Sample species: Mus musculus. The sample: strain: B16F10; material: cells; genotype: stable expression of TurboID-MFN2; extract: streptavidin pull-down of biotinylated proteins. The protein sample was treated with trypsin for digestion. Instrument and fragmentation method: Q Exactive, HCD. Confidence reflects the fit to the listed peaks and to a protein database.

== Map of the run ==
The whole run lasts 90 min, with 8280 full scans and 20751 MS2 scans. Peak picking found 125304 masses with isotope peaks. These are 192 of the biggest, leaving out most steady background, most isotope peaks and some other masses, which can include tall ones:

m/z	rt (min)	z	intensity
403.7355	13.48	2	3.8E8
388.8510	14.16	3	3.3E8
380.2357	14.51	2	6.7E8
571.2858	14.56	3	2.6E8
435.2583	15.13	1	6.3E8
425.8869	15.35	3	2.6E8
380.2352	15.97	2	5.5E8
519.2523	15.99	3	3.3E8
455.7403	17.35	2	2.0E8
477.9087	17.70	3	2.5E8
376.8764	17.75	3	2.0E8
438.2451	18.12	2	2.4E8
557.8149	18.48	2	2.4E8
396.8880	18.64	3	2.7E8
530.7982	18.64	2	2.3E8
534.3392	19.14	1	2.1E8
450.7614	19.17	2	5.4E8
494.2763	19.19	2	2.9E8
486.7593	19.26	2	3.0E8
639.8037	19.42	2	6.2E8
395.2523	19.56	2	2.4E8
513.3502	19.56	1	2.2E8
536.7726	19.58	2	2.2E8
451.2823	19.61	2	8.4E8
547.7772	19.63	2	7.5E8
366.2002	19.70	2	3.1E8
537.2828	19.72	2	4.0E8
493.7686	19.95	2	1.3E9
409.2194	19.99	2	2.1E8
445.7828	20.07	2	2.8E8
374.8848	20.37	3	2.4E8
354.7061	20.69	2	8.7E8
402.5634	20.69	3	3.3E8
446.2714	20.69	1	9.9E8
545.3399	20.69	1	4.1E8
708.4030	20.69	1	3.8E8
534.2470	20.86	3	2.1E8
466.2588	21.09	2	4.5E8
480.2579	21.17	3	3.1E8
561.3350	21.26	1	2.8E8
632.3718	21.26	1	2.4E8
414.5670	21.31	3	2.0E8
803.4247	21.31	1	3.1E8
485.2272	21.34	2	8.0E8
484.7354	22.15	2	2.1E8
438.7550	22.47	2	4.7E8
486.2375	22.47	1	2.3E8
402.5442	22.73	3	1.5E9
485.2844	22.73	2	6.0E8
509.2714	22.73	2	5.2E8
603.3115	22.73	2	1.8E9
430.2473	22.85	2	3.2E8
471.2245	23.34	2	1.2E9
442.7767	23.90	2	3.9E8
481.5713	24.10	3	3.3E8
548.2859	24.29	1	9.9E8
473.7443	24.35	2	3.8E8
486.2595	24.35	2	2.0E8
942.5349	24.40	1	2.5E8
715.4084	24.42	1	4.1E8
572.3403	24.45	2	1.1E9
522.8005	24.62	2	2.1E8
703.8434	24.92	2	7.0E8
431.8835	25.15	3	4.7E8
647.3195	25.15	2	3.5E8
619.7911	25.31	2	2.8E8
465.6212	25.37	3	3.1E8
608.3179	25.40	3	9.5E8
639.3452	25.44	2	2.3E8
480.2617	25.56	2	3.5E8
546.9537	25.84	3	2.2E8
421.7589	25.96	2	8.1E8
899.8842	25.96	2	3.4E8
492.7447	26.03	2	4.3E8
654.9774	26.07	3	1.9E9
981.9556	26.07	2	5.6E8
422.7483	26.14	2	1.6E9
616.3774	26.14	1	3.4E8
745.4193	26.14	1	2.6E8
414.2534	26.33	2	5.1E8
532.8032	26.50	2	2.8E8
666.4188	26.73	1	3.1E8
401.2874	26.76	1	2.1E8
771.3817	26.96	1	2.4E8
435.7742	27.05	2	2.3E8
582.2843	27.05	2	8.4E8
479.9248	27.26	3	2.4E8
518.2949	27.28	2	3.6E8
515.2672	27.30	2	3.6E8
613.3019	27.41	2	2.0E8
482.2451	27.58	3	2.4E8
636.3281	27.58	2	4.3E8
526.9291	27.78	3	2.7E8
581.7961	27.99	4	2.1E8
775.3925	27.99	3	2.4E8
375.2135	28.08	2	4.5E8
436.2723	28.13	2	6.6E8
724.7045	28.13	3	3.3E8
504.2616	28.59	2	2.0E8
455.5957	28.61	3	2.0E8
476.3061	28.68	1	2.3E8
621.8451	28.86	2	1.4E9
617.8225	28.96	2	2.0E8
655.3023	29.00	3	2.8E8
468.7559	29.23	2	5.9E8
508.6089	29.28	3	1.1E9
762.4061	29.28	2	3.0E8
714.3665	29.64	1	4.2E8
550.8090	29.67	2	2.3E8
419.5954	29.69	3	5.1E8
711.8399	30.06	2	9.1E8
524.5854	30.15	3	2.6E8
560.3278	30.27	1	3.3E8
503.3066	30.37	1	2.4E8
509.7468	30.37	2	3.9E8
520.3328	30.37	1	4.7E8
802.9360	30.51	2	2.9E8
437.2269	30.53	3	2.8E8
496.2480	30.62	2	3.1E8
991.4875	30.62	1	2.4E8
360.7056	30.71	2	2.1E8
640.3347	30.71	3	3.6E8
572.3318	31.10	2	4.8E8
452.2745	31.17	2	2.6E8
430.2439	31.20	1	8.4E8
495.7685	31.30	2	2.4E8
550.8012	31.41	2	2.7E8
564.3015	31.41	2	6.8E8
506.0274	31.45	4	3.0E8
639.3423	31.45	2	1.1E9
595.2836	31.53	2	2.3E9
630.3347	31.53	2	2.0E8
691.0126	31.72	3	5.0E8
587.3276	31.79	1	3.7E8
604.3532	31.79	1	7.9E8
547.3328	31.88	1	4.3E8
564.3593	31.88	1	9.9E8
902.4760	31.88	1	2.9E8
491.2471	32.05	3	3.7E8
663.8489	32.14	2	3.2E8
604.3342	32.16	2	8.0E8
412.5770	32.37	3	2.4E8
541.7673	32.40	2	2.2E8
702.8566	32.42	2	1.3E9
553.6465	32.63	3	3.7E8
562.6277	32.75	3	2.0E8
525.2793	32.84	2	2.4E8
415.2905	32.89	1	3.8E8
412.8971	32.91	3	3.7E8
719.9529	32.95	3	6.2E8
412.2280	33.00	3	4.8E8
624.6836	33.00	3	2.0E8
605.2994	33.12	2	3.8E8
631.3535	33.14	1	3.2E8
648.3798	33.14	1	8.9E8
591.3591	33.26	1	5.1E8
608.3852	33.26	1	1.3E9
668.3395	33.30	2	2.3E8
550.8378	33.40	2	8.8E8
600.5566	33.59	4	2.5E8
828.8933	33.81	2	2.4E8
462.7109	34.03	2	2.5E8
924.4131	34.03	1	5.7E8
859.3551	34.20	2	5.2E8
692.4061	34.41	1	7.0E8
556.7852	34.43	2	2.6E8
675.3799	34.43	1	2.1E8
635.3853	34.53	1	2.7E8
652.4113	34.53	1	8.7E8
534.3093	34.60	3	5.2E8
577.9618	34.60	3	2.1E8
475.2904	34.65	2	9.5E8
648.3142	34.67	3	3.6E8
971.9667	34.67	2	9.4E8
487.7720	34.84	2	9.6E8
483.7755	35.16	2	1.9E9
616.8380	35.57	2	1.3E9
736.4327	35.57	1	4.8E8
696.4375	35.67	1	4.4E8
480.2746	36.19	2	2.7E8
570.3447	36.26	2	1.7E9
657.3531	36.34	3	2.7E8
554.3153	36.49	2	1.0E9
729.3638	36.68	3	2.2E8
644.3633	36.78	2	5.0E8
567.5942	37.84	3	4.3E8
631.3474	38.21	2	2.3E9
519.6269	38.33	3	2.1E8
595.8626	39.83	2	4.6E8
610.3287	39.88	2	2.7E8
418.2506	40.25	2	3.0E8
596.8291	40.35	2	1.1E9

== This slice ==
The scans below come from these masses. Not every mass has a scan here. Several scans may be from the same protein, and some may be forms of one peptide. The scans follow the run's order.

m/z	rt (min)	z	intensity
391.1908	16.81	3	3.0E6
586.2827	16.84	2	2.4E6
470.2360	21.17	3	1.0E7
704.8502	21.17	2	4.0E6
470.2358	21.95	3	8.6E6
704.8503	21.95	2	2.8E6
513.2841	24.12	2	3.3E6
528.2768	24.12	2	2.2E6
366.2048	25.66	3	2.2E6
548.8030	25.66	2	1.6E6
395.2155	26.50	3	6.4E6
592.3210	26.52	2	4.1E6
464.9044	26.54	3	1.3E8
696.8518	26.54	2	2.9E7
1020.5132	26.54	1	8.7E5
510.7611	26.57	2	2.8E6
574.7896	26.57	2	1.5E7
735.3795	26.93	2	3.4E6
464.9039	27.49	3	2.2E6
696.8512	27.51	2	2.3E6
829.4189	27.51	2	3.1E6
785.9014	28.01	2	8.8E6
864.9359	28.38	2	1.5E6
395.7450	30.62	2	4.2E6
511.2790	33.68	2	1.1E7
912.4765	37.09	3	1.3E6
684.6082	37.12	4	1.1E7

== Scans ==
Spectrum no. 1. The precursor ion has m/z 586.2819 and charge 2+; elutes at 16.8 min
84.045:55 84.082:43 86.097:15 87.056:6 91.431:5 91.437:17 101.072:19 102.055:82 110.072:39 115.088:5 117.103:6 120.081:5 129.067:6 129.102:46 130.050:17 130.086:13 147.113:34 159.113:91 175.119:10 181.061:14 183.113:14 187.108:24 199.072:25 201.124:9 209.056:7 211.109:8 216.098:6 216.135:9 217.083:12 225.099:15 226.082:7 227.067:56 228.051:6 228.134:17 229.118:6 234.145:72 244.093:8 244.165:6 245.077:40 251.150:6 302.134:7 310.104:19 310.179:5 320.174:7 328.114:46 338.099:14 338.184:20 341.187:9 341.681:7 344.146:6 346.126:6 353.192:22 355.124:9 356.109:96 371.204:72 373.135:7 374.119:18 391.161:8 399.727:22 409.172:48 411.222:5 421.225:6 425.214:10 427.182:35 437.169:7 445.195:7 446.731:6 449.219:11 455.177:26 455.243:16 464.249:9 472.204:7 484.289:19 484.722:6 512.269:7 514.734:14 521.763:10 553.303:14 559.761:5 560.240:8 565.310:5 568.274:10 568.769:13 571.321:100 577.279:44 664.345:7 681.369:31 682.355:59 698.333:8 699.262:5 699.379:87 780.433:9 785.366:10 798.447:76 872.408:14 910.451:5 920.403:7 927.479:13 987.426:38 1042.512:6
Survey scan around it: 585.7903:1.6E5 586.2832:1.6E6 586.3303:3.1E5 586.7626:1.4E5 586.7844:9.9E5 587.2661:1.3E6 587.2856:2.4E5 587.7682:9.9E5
Peptide call: EN[Deamidated]EVQSLHSK
Posterior probability: 0.99
Marked peaks: 84.045: Imm-E-H2O; 84.082: Imm-K-NH3; 86.097: Imm-L/I; 101.072: Imm-Q; 102.055: a1; 110.072: Imm-H; 129.102: y1-H2O; 130.086: y1-NH3; 147.113: y1; 183.113: internal-SL-H2O; 201.124: internal-SL; 211.109: internal-EV-H2O; 216.098: internal-QS; 216.135: y2-H2O; 217.083: a2; 225.099: internal-HS; 227.067: b2-H2O; 228.051: b2-NH3; 228.134: internal-VQ; 229.118: internal-EV; 234.145: y2; 245.077: b2; 251.150: internal-LH; 320.174: internal-SLH-H2O; 338.184: internal-SLH; 341.187: y6-H2O++; 341.681: y6-NH3++; 344.146: internal-N[Deamidated]EV; 346.126: a3; 353.192: y3-H2O; 356.109: b3-H2O; 371.204: y3; 374.119: b3; 399.727: y7++; 425.214: internal-SLHS; 455.177: b4-H2O; 455.243: y8-H2O++; 464.249: y8++; 472.204: internal-N[Deamidated]EVQ; 484.289: y4; 521.763: y9++; 571.321: y5; 577.279: parent-H2O++; 681.369: y6-H2O; 682.355: y6-NH3; 699.379: y6; 780.433: y7-H2O; 798.447: y7; 1042.512: y9

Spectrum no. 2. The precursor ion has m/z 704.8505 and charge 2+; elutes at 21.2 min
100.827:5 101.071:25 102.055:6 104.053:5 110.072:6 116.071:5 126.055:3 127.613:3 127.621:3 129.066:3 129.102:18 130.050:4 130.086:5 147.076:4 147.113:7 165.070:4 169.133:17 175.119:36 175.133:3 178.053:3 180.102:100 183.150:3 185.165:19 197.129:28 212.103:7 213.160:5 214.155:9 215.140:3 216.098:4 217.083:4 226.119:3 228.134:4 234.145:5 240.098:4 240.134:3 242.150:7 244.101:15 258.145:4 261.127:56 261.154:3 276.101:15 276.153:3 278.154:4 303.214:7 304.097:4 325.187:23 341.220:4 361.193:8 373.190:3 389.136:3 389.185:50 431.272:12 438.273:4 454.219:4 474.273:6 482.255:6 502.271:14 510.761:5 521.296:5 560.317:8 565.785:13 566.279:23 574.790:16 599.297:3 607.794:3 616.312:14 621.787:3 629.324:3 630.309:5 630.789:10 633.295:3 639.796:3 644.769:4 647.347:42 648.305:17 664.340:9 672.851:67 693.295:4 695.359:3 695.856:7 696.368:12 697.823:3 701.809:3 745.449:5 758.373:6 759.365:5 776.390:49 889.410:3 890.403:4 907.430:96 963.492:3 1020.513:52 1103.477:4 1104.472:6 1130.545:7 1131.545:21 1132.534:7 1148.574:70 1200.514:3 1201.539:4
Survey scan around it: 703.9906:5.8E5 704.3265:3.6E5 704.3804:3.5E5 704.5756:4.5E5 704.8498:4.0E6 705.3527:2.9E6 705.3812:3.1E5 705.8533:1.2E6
Peptide call: LM[Oxidation]QLMESEQKR
Posterior probability: 0.99
Marked peaks: 101.071: Imm-Q; 102.055: Imm-E; 104.053: Imm-M; 175.119: y1; 197.129: b2-CH4SO; 214.155: internal-QL-CO; 217.083: internal-ES; 242.150: internal-QL; 261.127: b2; 276.101: internal-M[Oxidation]Q; 303.214: y2; 325.187: b3-CH4SO; 361.193: a3; 373.190: internal-QLM; 389.185: b3; 431.272: y3; 438.273: b4-CH4SO; 454.219: y7++; 474.273: a4; 502.271: b4; 510.761: y8++; 560.317: y4; 565.785: y9-H2O++; 566.279: y9-NH3++; 574.790: y9++; 616.312: y10-CH4SO++; 639.796: y10-NH3++; 647.347: y5; 648.305: y10++; 672.851: parent-CH4SO++; 758.373: y6-H2O; 759.365: y6-NH3; 776.390: y6; 890.403: y7-NH3; 907.430: y7; 1020.513: y8; 1131.545: y9-NH3; 1148.574: y9

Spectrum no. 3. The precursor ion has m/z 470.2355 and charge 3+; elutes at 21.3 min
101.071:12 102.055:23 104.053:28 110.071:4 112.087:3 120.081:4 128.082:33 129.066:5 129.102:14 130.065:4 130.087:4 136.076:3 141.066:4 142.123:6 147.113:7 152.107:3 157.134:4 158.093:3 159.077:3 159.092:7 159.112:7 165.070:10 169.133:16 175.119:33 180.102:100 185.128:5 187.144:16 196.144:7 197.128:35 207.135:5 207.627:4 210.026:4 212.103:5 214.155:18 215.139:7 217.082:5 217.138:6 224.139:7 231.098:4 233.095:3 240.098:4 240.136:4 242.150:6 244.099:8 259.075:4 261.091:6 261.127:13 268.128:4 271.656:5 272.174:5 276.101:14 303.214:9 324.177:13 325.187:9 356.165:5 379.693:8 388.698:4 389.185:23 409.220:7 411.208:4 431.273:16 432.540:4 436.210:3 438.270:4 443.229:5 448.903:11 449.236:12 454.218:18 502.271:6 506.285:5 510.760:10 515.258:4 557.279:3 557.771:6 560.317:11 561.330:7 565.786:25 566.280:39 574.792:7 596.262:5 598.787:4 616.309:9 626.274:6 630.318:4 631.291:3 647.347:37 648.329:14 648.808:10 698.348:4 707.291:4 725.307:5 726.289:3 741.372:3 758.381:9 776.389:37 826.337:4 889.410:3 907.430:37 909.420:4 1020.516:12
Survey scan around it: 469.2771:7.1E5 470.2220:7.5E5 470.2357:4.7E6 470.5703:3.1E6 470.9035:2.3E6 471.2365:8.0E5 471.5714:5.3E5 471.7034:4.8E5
Same neutral mass as scan 2, in a different charge state and at about the same time. Recurring here: that scan's y4, y5, y6, y7, y7++, y8, y8++ and y9++.
Peptide call: LM[Oxidation]QLMESEQKR
Posterior probability: 0.99
Marked peaks: 101.071: Imm-Q; 102.055: Imm-E; 104.053: Imm-M; 112.087: Imm-R-NH3; 158.093: y1-NH3; 175.119: y1; 197.128: b2-CH4SO; 207.627: y3-NH3++; 214.155: internal-QL-CO; 217.082: internal-ES; 233.095: internal-ME-CO; 242.150: internal-QL; 261.091: internal-ME; 261.127: b2; 271.656: y4-H2O++; 276.101: internal-M[Oxidation]Q; 303.214: y2; 324.177: y5++; 325.187: b3-CH4SO; 379.693: y6-H2O++; 388.698: y6++; 389.185: b3; 431.273: y3; 432.540: y10+++; 438.270: b4-CH4SO; 448.903: parent-CH4SO+++; 449.236: parent-CH4SO+++ M+1; 454.218: y7++; 502.271: b4; 510.760: y8++; 560.317: y4; 565.786: y9-H2O++; 566.280: y9-NH3++; 574.792: y9++; 630.318: y5-NH3; 647.347: y5; 758.381: y6-H2O; 776.389: y6; 907.430: y7; 1020.516: y8

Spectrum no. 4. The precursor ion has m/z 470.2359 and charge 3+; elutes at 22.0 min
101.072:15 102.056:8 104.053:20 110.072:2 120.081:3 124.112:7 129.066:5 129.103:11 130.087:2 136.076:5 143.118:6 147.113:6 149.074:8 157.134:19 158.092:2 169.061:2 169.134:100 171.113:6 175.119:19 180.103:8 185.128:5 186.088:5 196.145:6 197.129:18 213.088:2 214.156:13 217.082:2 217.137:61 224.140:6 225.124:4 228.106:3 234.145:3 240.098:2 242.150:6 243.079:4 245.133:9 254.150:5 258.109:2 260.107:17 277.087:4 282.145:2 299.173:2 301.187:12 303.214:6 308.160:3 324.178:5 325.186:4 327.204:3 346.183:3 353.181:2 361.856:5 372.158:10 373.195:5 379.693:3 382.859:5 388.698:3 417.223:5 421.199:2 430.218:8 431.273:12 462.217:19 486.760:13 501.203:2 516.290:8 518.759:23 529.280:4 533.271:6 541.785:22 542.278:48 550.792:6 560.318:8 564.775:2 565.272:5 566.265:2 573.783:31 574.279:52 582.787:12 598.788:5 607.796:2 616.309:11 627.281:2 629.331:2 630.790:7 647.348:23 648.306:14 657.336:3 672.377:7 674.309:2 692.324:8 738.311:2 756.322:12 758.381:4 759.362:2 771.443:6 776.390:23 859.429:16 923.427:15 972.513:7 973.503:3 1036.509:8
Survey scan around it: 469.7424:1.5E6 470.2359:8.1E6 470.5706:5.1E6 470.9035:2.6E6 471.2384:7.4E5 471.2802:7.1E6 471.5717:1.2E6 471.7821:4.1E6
Same neutral mass as scan 2, at another charge. A modification may sit on another residue here, which would move the fragments between the two sites. Recurring here: scan 2's y1, y2, y3, y4, y5, y6 and y10++.
Peptide call: LMQLM[Oxidation]ESEQKR
Posterior probability: 0.99
Marked peaks: 101.072: Imm-Q; 102.056: Imm-E; 104.053: Imm-M; 158.092: y1-NH3; 175.119: y1; 217.137: a2; 245.133: b2; 303.214: y2; 324.178: y5++; 373.195: b3; 379.693: y6-H2O++; 388.698: y6++; 430.218: y7-CH4SO++; 431.273: y3; 462.217: y7++; 486.760: y8-CH4SO++; 518.759: y8++; 550.792: y9-CH4SO++; 560.318: y4; 573.783: y9-H2O++; 574.279: y9-NH3++; 582.787: y9++; 616.309: y10-CH4SO++; 629.331: y5-H2O; 647.348: y5; 648.306: y10++; 758.381: y6-H2O; 759.362: y6-NH3; 776.390: y6; 859.429: y7-CH4SO; 923.427: y7; 972.513: y8-CH4SO; 1036.509: y8

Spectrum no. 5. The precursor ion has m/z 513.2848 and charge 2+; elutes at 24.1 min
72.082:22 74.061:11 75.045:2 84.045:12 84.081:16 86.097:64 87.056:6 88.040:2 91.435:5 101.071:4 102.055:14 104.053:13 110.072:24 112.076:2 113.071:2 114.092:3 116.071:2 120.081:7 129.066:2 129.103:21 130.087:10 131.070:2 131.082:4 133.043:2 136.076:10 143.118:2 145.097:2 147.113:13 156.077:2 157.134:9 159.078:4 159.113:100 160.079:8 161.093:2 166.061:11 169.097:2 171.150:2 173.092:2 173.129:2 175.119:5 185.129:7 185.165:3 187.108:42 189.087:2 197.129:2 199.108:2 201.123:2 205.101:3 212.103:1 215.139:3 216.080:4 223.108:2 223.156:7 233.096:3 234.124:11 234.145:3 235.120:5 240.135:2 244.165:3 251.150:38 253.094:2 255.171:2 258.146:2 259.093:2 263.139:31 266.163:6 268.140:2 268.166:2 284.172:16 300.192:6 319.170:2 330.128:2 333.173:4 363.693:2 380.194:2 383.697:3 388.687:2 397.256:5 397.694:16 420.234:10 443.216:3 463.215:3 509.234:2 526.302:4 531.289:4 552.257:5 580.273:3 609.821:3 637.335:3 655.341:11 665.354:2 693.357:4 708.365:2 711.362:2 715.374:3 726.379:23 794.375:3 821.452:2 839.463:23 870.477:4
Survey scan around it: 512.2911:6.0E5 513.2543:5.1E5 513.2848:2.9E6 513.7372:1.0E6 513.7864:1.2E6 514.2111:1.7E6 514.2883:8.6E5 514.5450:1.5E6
Peptide call: SVLAEELHK
Posterior probability: 0.99
Marked peaks: 72.082: Imm-V; 84.045: Imm-E-H2O; 84.081: Imm-K-NH3; 86.097: Imm-L/I; 102.055: Imm-E; 110.072: Imm-H; 129.103: y1-H2O; 130.087: y1-NH3; 147.113: y1; 157.134: internal-LA-CO; 159.113: a2; 169.097: b2-H2O; 185.129: internal-LA; 187.108: b2; 223.156: internal-LH-CO; 251.150: internal-LH; 259.093: internal-EE; 266.163: y2-H2O; 284.172: y2; 300.192: b3; 319.170: y5-H2O++; 330.128: internal-AEE; 363.693: y6++; 380.194: internal-ELH; 397.256: y3; 420.234: y7++; 443.216: internal-LAEE; 509.234: internal-EELH; 526.302: y4; 637.335: y5-H2O; 655.341: y5; 708.365: y6-H2O; 726.379: y6; 821.452: y7-H2O; 839.463: y7

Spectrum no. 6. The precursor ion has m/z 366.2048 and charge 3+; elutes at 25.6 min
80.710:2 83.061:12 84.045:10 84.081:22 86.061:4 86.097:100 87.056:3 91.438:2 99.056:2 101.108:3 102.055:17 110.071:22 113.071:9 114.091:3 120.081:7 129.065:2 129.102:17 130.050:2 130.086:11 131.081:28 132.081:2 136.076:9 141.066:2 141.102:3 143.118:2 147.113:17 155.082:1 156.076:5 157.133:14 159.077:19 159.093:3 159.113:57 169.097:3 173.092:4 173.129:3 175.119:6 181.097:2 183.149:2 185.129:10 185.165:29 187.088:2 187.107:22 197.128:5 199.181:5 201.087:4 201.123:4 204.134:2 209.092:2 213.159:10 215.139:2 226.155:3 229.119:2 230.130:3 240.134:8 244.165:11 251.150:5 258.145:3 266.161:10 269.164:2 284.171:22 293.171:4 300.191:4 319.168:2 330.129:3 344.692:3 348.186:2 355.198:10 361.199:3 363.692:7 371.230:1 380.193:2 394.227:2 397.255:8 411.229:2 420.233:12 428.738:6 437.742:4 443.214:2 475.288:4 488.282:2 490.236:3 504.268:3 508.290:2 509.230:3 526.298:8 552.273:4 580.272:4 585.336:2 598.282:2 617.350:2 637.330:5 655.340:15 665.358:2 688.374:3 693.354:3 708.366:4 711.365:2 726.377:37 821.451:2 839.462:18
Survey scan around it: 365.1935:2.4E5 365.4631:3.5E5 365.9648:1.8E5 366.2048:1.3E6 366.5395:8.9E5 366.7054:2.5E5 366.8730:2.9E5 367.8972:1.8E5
Relative to scan 5, this peptide measures about 71.04 Da heavier. Shared peaks include scan 5's y2, y3, y4, y5, y6, y6++, y7 and y7++. Moved by the same mass: that scan's b2 to 258.145 (b3 here), b3 to 371.230 (b4 here).
Peptide call: ASVLAEELHK
Posterior probability: 0.99
Marked peaks: 84.045: Imm-E-H2O; 84.081: Imm-K-NH3; 86.097: Imm-L/I; 101.108: Imm-K; 102.055: Imm-E; 110.071: Imm-H; 129.102: y1-H2O; 130.086: y1-NH3; 131.081: a2; 141.066: b2-H2O; 147.113: y1; 157.133: internal-LA-CO; 159.077: b2; 159.113: internal-SV-CO; 169.097: internal-SV-H2O; 173.092: internal-AE-CO; 185.129: internal-LA; 185.165: internal-VL-CO; 187.107: internal-SV; 201.087: internal-AE; 213.159: internal-VL; 240.134: b3-H2O; 251.150: internal-LH; 258.145: b3; 266.161: y2-H2O; 284.171: y2; 300.191: internal-SVL; 319.168: y5-H2O++; 330.129: internal-AEE; 363.692: y6++; 371.230: b4; 380.193: internal-ELH; 397.255: y3; 411.229: y7-H2O++; 420.233: y7++; 443.214: internal-LAEE; 508.290: y4-H2O; 526.298: y4; 637.330: y5-H2O; 655.340: y5; 708.366: y6-H2O; 726.377: y6; 821.451: y7-H2O; 839.462: y7

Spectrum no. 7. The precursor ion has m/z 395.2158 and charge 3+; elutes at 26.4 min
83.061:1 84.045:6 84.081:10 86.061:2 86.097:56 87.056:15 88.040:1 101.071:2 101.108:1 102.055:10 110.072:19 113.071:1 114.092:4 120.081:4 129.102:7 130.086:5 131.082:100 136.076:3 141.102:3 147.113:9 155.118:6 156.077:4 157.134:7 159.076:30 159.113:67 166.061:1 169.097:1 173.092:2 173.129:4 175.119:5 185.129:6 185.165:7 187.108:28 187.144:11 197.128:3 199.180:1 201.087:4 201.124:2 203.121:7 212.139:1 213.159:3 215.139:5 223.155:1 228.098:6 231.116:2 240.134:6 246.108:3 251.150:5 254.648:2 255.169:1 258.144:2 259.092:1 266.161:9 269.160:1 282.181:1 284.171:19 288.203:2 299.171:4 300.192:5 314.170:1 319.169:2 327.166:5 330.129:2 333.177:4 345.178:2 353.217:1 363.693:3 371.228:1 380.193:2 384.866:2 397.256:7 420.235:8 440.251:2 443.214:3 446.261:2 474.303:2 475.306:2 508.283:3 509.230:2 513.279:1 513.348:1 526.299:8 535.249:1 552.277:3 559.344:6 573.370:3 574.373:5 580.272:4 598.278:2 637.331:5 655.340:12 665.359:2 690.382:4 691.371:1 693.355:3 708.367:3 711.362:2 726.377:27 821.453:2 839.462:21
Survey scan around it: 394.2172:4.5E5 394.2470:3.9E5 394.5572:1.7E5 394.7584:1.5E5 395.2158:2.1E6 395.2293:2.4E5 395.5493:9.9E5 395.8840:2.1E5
Against scan 6, this peptide measures about 87.03 Da heavier. Shared peaks include scan 6's y2, y3, y4, y5, y6, y6++, y7 and y7++. Moved by the same mass: that scan's b2 to 246.108 (b3 here), b3 to 345.178 (b4 here).
Peptide call: SASVLAEELHK
Posterior probability: 0.99
Marked peaks: 84.045: Imm-E-H2O; 84.081: Imm-K-NH3; 86.097: Imm-L/I; 101.108: Imm-K; 102.055: Imm-E; 110.072: Imm-H; 129.102: y1-H2O; 130.086: y1-NH3; 131.082: a2; 147.113: y1; 157.134: internal-LA-CO; 159.076: b2; 159.113: internal-SV-CO; 169.097: internal-SV-H2O; 173.092: internal-AE-CO; 185.129: internal-LA; 185.165: internal-VL-CO; 187.108: internal-SV; 201.087: internal-AE; 213.159: internal-VL; 223.155: internal-LH-CO; 228.098: b3-H2O; 240.134: internal-ASV-H2O; 246.108: b3; 251.150: internal-LH; 254.648: y4-H2O++; 258.144: internal-ASV; 259.092: internal-EE; 266.161: y2-H2O; 282.181: internal-SVL-H2O; 284.171: y2; 300.192: internal-SVL; 314.170: internal-LAE; 319.169: y5-H2O++; 327.166: b4-H2O; 330.129: internal-AEE; 345.178: b4; 363.693: y6++; 371.228: internal-ASVL; 380.193: internal-ELH; 397.256: y3; 420.235: y7++; 440.251: b5-H2O; 443.214: internal-LAEE; 508.283: y4-H2O; 513.279: y9++; 526.299: y4; 637.331: y5-H2O; 655.340: y5; 708.367: y6-H2O; 726.377: y6; 821.453: y7-H2O; 839.462: y7

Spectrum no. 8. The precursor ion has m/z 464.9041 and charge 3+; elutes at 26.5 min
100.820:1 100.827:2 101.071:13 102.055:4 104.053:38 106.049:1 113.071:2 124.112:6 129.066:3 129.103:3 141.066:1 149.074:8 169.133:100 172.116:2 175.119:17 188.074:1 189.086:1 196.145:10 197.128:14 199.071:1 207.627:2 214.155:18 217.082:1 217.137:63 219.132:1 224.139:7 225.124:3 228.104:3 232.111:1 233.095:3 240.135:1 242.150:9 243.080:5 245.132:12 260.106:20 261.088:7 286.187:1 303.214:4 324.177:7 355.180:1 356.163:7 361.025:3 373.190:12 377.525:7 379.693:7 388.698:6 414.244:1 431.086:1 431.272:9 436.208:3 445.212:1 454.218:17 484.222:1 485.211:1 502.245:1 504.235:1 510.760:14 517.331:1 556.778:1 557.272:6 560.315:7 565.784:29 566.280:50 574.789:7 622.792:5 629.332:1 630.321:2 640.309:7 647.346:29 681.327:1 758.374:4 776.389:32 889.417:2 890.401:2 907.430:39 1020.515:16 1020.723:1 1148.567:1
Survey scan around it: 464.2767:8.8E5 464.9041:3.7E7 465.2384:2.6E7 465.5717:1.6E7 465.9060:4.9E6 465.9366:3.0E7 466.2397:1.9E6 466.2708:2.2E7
Relative to scan 3, this peptide measures about 15.99 Da lighter. Recurring here: that scan's y5++, y6, y6++, y7, y7++, y8, y8++ and y9++. Moved by the same mass: scan 3's b2 to 245.132, b3 to 373.190.
Peptide call: LMQLMESEQKR
Posterior probability: 0.99
Marked peaks: 101.071: Imm-Q; 102.055: Imm-E; 104.053: Imm-M; 175.119: y1; 189.086: internal-ES-CO; 199.071: internal-ES-H2O; 207.627: y3-NH3++; 214.155: internal-QL-CO; 217.082: internal-ES; 217.137: a2; 232.111: internal-MQ-CO; 233.095: internal-ME-CO; 242.150: internal-QL; 243.080: internal-ME-H2O; 245.132: b2; 260.106: internal-MQ; 261.088: internal-ME; 286.187: y2-NH3; 303.214: y2; 324.177: y5++; 355.180: b3-H2O; 356.163: b3-NH3; 373.190: b3; 379.693: y6-H2O++; 388.698: y6++; 414.244: y3-NH3; 431.272: y3; 445.212: y7-H2O++; 454.218: y7++; 502.245: y8-NH3++; 510.760: y8++; 560.315: y4; 565.784: y9-H2O++; 566.280: y9-NH3++; 574.789: y9++; 629.332: y5-H2O; 630.321: y5-NH3; 640.309: y10++; 647.346: y5; 758.374: y6-H2O; 776.389: y6; 889.417: y7-H2O; 890.401: y7-NH3; 907.430: y7; 1020.515: y8; 1148.567: y9

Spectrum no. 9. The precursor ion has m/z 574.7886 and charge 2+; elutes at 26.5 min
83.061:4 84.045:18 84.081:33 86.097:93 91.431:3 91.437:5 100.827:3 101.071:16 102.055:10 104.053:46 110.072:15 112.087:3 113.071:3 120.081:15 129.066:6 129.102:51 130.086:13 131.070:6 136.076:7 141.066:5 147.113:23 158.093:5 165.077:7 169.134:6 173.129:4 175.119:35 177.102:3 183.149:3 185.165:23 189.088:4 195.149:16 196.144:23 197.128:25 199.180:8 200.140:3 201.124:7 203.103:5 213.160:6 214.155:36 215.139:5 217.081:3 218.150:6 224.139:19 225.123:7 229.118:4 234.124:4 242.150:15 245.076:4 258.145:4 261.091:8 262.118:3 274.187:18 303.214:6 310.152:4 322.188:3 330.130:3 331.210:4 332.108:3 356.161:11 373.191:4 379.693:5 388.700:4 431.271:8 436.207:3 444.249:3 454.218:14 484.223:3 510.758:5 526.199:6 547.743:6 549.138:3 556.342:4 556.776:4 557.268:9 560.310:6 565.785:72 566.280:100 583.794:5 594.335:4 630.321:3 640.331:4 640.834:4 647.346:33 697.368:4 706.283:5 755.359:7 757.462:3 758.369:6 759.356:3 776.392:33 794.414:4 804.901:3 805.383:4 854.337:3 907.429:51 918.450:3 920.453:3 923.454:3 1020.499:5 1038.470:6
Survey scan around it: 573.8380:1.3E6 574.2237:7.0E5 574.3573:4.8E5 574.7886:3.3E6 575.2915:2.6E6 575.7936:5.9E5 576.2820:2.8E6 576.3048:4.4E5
Against scan 8, this peptide measures about 244.13 Da lighter. The two peak together, so the shorter may have broken off the longer in the ion source. Shared peaks include scan 8's y3, y4, y5, y6, y6++, y7, y7++ and y8++.
Peptide call: QLMESEQKR
Posterior probability: 0.99
Marked peaks: 84.045: Imm-E-H2O; 84.081: Imm-K-NH3; 86.097: Imm-L/I; 101.071: a1; 102.055: Imm-E; 104.053: Imm-M; 112.087: Imm-R-NH3; 158.093: y1-NH3; 175.119: y1; 189.088: internal-ES-CO; 214.155: a2; 217.081: internal-ES; 224.139: b2-H2O; 225.123: b2-NH3; 242.150: b2; 261.091: internal-ME; 303.214: y2; 356.161: b3-NH3; 373.191: b3; 379.693: y6-H2O++; 388.700: y6++; 431.271: y3; 454.218: y7++; 484.223: b4-H2O; 510.758: y8++; 560.310: y4; 565.785: parent-H2O++; 566.280: parent-NH3++; 630.321: y5-NH3; 647.346: y5; 758.369: y6-H2O; 759.356: y6-NH3; 776.392: y6; 907.429: y7

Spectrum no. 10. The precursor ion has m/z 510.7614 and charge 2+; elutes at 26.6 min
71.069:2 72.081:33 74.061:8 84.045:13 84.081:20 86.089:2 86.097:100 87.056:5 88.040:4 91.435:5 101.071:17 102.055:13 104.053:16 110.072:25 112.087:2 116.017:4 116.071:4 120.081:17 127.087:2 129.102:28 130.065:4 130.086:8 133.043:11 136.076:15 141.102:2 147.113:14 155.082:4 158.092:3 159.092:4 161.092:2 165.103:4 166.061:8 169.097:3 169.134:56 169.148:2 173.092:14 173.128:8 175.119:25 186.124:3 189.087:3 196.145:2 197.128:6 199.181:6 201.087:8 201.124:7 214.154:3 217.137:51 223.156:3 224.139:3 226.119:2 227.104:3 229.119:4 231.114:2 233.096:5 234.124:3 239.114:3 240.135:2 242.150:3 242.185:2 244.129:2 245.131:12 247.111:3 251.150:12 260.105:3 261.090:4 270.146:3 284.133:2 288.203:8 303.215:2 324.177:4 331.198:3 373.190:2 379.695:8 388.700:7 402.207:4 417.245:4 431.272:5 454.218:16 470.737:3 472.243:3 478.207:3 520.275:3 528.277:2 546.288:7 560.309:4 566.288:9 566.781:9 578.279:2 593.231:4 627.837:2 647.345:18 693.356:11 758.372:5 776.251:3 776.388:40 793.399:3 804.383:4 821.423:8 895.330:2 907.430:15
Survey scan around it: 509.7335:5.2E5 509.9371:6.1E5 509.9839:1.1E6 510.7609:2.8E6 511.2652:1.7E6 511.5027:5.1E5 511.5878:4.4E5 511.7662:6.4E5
Against scan 9, the neutral mass is about 128.05 Da lighter. The two peak together, so the shorter may have broken off the longer in the ion source. Recurring here: that scan's y2, y3, y4, y5, y6, y6++, y7 and y7++. Moved by the same mass: scan 9's b3 to 245.131 (b2 here).
Peptide call: LMESEQKR
Posterior probability: 0.99
Marked peaks: 84.045: Imm-E-H2O; 84.081: Imm-K-NH3; 86.097: Imm-L/I; 101.071: Imm-Q; 102.055: Imm-E; 104.053: Imm-M; 112.087: Imm-R-NH3; 158.092: y1-NH3; 175.119: y1; 217.137: a2; 245.131: b2; 303.215: y2; 324.177: y5++; 379.695: y6-H2O++; 388.700: y6++; 431.272: y3; 454.218: y7++; 560.309: y4; 647.345: y5; 758.372: y6-H2O; 776.388: y6; 907.430: y7

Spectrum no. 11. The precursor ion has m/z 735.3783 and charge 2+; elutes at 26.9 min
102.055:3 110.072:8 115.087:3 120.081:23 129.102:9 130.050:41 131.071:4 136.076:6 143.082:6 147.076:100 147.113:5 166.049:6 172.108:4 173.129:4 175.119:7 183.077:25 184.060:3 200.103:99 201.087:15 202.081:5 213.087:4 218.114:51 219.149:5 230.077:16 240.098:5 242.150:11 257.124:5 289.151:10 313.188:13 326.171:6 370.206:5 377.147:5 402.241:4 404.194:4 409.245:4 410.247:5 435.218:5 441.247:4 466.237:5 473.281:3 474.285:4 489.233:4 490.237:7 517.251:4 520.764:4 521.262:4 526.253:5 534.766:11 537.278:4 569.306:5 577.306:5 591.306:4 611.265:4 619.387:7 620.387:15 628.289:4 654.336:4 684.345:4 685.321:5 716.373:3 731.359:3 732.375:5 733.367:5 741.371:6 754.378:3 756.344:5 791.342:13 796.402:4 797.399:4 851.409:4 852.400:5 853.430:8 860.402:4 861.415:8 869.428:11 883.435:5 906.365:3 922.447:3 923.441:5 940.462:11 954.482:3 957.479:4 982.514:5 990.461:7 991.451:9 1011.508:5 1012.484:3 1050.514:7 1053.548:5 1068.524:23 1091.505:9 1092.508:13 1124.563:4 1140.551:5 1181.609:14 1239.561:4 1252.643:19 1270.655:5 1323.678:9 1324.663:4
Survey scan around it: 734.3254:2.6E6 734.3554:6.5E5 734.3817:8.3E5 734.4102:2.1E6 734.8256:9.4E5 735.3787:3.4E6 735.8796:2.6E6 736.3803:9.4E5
Peptide call: AQIQQFHSQIAAQ
Posterior probability: 0.99
Marked peaks: 110.072: Imm-H; 115.087: internal-AA-CO; 120.081: Imm-F; 130.050: y1-NH3; 143.082: internal-AA; 147.076: y1; 172.108: a2; 183.077: b2-NH3; 200.103: b2; 201.087: y2-NH3; 218.114: y2; 242.150: internal-QI; 257.124: internal-QQ; 289.151: y3; 313.188: b3; 370.206: internal-QIQ; 404.194: internal-QQF; 441.247: b4; 466.237: internal-HSQI; 526.253: b9-NH3++; 534.766: b9++; 569.306: b5; 591.306: b10++; 716.373: b6; 754.378: y7; 853.430: b7; 883.435: y8-H2O; 922.447: b8-H2O; 923.441: b8-NH3; 940.462: b8; 1011.508: y9-H2O; 1012.484: y9-NH3; 1050.514: b9-H2O; 1068.524: b9; 1140.551: y10-NH3; 1181.609: b10; 1252.643: b11; 1270.655: y11; 1323.678: b12

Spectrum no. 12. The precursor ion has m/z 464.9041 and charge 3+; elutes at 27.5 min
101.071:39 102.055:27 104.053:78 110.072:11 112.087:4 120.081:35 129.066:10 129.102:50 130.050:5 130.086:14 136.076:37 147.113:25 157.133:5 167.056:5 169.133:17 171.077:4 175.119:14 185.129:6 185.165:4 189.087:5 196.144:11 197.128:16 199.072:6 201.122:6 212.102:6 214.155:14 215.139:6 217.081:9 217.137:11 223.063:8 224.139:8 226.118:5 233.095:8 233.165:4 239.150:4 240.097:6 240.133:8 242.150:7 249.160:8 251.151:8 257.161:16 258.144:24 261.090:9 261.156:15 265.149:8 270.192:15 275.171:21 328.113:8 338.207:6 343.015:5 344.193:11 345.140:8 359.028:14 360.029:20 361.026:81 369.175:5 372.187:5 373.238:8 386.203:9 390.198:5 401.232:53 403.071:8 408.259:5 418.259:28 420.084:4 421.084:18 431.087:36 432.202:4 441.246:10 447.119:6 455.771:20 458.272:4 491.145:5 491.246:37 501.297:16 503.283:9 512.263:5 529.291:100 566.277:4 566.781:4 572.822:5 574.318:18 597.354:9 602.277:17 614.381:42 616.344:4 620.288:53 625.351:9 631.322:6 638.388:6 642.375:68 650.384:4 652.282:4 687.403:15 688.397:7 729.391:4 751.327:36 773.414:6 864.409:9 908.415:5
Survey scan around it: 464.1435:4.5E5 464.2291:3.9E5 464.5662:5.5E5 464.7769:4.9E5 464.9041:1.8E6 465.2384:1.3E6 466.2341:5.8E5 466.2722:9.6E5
Peptide call: RLMQLMESEQK
Posterior probability: 0.99
Marked peaks: 101.071: Imm-Q; 102.055: Imm-E; 104.053: Imm-M; 112.087: Imm-R-NH3; 129.102: y1-H2O; 130.086: y1-NH3; 147.113: y1; 201.122: b3++; 257.161: y2-H2O; 258.144: y2-NH3; 265.149: b4++; 270.192: b2; 275.171: y2; 345.140: internal-SEQ; 373.238: a3; 386.203: y3-H2O; 401.232: b3; 491.246: y4; 501.297: a4; 512.263: b4-NH3; 529.291: b4; 602.277: y5-H2O; 614.381: a5; 620.288: y5; 625.351: b5-NH3; 642.375: b5; 751.327: y6; 773.414: b6; 864.409: y7

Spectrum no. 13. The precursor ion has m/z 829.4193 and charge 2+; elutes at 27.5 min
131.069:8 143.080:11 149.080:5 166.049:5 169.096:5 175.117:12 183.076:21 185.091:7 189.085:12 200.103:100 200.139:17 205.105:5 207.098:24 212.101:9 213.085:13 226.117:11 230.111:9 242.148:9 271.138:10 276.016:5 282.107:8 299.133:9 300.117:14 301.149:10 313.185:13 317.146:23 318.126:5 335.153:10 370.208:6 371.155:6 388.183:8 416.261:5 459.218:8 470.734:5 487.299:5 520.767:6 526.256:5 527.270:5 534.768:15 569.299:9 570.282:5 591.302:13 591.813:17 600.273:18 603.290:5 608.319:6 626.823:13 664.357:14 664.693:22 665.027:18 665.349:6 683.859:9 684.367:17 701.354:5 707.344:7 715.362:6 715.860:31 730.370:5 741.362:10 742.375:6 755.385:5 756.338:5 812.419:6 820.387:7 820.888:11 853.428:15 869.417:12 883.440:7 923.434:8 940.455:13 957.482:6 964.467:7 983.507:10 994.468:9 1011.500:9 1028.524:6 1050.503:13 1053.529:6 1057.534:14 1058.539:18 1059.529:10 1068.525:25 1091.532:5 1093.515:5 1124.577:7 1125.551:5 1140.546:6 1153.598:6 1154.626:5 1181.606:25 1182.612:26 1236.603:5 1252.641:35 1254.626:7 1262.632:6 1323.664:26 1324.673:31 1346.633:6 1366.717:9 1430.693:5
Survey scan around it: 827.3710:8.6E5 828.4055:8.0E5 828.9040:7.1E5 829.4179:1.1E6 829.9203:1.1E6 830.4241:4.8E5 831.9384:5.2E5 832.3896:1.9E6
Compared with scan 11, the neutral mass is about 188.08 Da heavier. The peaks in common include that scan's b7, b8, b9, b9++, b10, b10++, b11 and b12. Shifted by that mass: scan 11's y1 to 335.153 (y3 here).
Peptide call: AQIQQFHSQIAAQTS
Posterior probability: 0.99
Marked peaks: 183.076: b2-NH3; 189.085: y2-H2O; 200.103: b2; 207.098: y2; 271.138: internal-AAQ; 301.149: internal-AQT; 313.185: b3; 317.146: y3-H2O; 318.126: y3-NH3; 335.153: y3; 370.208: internal-QIQ; 388.183: y4-H2O; 459.218: y5-H2O; 470.734: b8++; 526.256: b9-NH3++; 534.768: b9++; 569.299: b5; 591.302: b10++; 626.823: b11++; 701.354: y7-NH3; 853.428: b7; 923.434: b8-NH3; 940.455: b8; 1050.503: b9-H2O; 1068.525: b9; 1181.606: b10; 1182.612: b10 M+1; 1252.641: b11; 1323.664: b12; 1324.673: b12 M+1

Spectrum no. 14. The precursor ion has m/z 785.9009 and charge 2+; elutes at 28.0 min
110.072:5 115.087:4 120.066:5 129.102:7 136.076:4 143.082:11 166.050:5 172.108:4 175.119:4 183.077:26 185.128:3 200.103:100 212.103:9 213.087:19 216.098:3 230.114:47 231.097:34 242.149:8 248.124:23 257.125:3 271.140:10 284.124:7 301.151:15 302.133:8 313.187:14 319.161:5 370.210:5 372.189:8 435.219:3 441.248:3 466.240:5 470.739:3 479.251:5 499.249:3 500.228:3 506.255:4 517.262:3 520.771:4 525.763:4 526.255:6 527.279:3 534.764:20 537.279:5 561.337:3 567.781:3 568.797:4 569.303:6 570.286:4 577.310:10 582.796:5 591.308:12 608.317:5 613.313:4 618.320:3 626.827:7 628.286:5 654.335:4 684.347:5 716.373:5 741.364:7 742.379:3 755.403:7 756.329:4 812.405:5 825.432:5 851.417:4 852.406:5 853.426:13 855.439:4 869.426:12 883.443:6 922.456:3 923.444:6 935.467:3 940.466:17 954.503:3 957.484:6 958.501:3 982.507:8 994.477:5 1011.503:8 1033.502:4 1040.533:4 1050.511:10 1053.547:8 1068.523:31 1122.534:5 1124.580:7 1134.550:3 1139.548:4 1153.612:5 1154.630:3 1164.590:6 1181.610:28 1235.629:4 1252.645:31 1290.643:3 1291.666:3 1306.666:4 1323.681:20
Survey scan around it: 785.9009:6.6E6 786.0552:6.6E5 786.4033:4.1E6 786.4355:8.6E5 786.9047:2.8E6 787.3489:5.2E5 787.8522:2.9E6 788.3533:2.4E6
Relative to scan 13, the neutral mass is about 87.04 Da lighter. The peaks in common include scan 13's b8++, b9, b9++, b10, b10++, b11, b11++ and b12. Moved by the same mass: scan 13's y2 to 120.066 (y1 here), y3 to 248.124 (y2 here).
Peptide call: AQIQQFHSQIAAQT
Posterior probability: 0.99
Marked peaks: 110.072: Imm-H; 115.087: internal-AA-CO; 120.066: y1; 143.082: internal-AA; 172.108: a2; 183.077: b2-NH3; 185.128: internal-IA; 200.103: b2; 216.098: internal-SQ; 230.114: y2-H2O; 231.097: y2-NH3; 242.149: internal-QI; 248.124: y2; 257.125: internal-QQ; 271.140: internal-AAQ; 301.151: y3-H2O; 302.133: y3-NH3; 313.187: b3; 319.161: y3; 370.210: internal-QIQ; 372.189: y4-H2O; 441.248: b4; 466.240: internal-HSQI; 470.739: b8++; 500.228: internal-QFHS; 525.763: b9-H2O++; 526.255: b9-NH3++; 534.764: b9++; 569.303: b5; 582.796: b10-NH3++; 591.308: b10++; 626.827: b11++; 716.373: b6; 825.432: a7; 853.426: b7; 855.439: y8; 922.456: b8-H2O; 923.444: b8-NH3; 940.466: b8; 1040.533: a9; 1050.511: b9-H2O; 1068.523: b9; 1153.612: a10; 1164.590: b10-NH3; 1181.610: b10; 1235.629: b11-NH3; 1252.645: b11; 1306.666: b12-NH3; 1323.681: b12

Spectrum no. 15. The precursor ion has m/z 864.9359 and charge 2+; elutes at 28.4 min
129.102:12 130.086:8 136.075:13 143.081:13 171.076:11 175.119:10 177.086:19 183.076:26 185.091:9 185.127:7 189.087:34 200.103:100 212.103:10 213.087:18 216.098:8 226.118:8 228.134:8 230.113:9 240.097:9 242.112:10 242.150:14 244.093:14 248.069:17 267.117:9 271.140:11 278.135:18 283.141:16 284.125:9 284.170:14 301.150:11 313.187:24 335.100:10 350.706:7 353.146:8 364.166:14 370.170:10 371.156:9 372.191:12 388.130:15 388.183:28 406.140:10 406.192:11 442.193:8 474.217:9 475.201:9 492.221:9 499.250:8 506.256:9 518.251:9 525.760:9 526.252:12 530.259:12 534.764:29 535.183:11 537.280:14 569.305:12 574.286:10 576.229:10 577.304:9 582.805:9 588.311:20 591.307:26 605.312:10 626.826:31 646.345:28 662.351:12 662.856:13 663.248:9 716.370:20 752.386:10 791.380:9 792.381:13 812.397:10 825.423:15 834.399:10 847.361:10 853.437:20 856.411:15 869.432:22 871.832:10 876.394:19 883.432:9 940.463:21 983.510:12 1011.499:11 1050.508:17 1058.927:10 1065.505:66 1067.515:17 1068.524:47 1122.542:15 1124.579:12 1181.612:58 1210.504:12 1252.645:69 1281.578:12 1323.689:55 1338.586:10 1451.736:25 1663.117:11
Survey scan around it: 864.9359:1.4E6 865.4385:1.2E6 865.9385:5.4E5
Compared with scan 13, this peptide measures about 71.03 Da heavier. Shared peaks include that scan's b8, b9, b9++, b10, b10++, b11, b11++ and b12. Shifted by that mass: that scan's y2 to 278.135 (y3 here), y3 to 406.192 (y4 here).
Peptide call: AQIQQFHSQIAAQTSA
Posterior probability: 0.99
Marked peaks: 143.081: internal-AA; 171.076: internal-TS-H2O; 177.086: y2; 183.076: b2-NH3; 185.127: internal-IA; 189.087: internal-TS; 200.103: b2; 212.103: internal-QT-H2O; 216.098: internal-SQ; 230.113: internal-QT; 242.150: internal-QI; 271.140: internal-AAQ; 278.135: y3; 283.141: internal-AQT-H2O; 301.150: internal-AQT; 313.187: b3; 388.183: y4-H2O; 406.192: y4; 525.760: b9-H2O++; 526.252: b9-NH3++; 530.259: y6-H2O; 534.764: b9++; 569.305: b5; 591.307: b10++; 626.826: b11++; 662.351: b12++; 662.856: b12++ M+1; 716.370: b6; 853.437: b7; 940.463: b8; 1050.508: b9-H2O; 1068.524: b9; 1181.612: b10; 1252.645: b11; 1323.689: b12; 1451.736: b13

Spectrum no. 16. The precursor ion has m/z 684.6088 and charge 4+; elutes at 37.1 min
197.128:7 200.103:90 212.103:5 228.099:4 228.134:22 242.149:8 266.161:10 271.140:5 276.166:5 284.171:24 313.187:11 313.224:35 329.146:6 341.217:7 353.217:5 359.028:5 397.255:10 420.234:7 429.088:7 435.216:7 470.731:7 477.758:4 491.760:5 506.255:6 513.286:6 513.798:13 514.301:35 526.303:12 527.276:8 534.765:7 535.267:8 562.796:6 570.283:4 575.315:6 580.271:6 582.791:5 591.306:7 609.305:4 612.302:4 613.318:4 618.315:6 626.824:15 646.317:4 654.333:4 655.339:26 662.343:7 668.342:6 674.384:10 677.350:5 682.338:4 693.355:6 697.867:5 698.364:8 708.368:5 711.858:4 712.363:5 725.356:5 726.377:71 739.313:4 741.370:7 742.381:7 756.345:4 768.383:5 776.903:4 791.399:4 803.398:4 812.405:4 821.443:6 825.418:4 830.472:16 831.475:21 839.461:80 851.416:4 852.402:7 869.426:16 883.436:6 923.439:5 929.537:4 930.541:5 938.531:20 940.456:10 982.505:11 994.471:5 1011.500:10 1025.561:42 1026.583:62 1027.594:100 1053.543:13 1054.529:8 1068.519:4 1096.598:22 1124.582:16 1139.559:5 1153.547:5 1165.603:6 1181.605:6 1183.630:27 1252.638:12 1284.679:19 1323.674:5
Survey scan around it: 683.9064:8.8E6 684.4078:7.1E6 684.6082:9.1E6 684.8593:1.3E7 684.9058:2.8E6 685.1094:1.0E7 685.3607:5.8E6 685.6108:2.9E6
Relative to scan 15, the neutral mass is about 1006.55 Da heavier. The peaks in common include scan 15's b9, b9++, b10, b10++, b11, b11++, b12 and b12++. Shifted by that mass: that scan's y2 to 1183.630 (y11 here), y3 to 1284.679 (y12 here).
Peptide call: AQIQQFHSQIAAQTSASVLAEELHK
Posterior probability: 0.99
Marked peaks: 200.103: b2; 242.149: internal-QI; 266.161: y2-H2O; 271.140: internal-AAQ; 284.171: y2; 313.187: b3; 397.255: y3; 420.234: y7++; 470.731: b8++; 513.286: y9++; 526.303: y4; 534.765: b9++; 535.267: b9++ M+1; 582.791: b10-NH3++; 591.306: b10++; 618.315: b11-NH3++; 626.824: b11++; 655.339: y5; 662.343: b12++; 697.867: y13-H2O++; 698.364: b6-H2O; 708.368: y6-H2O; 726.377: y6; 768.383: b14-NH3++; 776.903: b14++; 821.443: y7-H2O; 839.461: y7; 923.439: b8-NH3; 938.531: y8; 940.456: b8; 1025.561: y9; 1068.519: b9; 1096.598: y10; 1181.605: b10; 1183.630: y11; 1252.638: b11; 1284.679: y12; 1323.674: b12
Likely co-fragmented peptide: LGGIPVGVVAVETR [z=2] - 228.134: b3; 276.166: y2; 341.217: b4; 575.315: y5; 674.384: y6; 830.472: y8; 929.537: y9

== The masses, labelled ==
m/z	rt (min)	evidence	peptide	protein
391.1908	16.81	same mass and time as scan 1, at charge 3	EN[Deamidated]EVQSLHSK	Ktn1
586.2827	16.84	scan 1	EN[Deamidated]EVQSLHSK	Ktn1
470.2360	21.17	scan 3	LM[Oxidation]QLMESEQKR	Ktn1
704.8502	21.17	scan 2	LM[Oxidation]QLMESEQKR	Ktn1
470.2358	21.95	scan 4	LMQLM[Oxidation]ESEQKR	Ktn1
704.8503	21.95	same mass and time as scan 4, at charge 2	LMQLM[Oxidation]ESEQKR	Ktn1
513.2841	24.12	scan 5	SVLAEELHK	Ktn1
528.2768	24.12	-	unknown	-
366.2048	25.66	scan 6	ASVLAEELHK	Ktn1
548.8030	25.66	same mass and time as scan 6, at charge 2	ASVLAEELHK	Ktn1
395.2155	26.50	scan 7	SASVLAEELHK	Ktn1
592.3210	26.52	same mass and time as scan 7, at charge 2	SASVLAEELHK	Ktn1
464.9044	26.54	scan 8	LMQLMESEQKR	Ktn1
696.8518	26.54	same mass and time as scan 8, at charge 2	LMQLMESEQKR	Ktn1
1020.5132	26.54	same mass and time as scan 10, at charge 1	LMESEQKR	Ktn1
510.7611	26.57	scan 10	LMESEQKR	Ktn1
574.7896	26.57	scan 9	QLMESEQKR	Ktn1
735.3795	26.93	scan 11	AQIQQFHSQIAAQ	Ktn1
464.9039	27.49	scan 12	RLMQLMESEQK	Ktn1
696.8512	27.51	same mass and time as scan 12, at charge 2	RLMQLMESEQK	Ktn1
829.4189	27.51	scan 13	AQIQQFHSQIAAQTS	Ktn1
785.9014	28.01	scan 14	AQIQQFHSQIAAQT	Ktn1
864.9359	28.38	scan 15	AQIQQFHSQIAAQTSA	Ktn1
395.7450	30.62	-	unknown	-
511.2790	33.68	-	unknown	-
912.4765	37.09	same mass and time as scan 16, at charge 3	AQIQQFHSQIAAQTSASVLAEELHK	Ktn1
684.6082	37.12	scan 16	AQIQQFHSQIAAQTSASVLAEELHK	Ktn1

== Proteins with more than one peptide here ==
- Scans 1, 2, 3, 4, 5, 6, 7, 8, 9, 10, 11, 12, 13, 14, 15 and 16: 13 peptides of Kinectin (Ktn1, Q61595). These scans cover residues 529-538, 552-563 and 586-610 of its 1327 residues.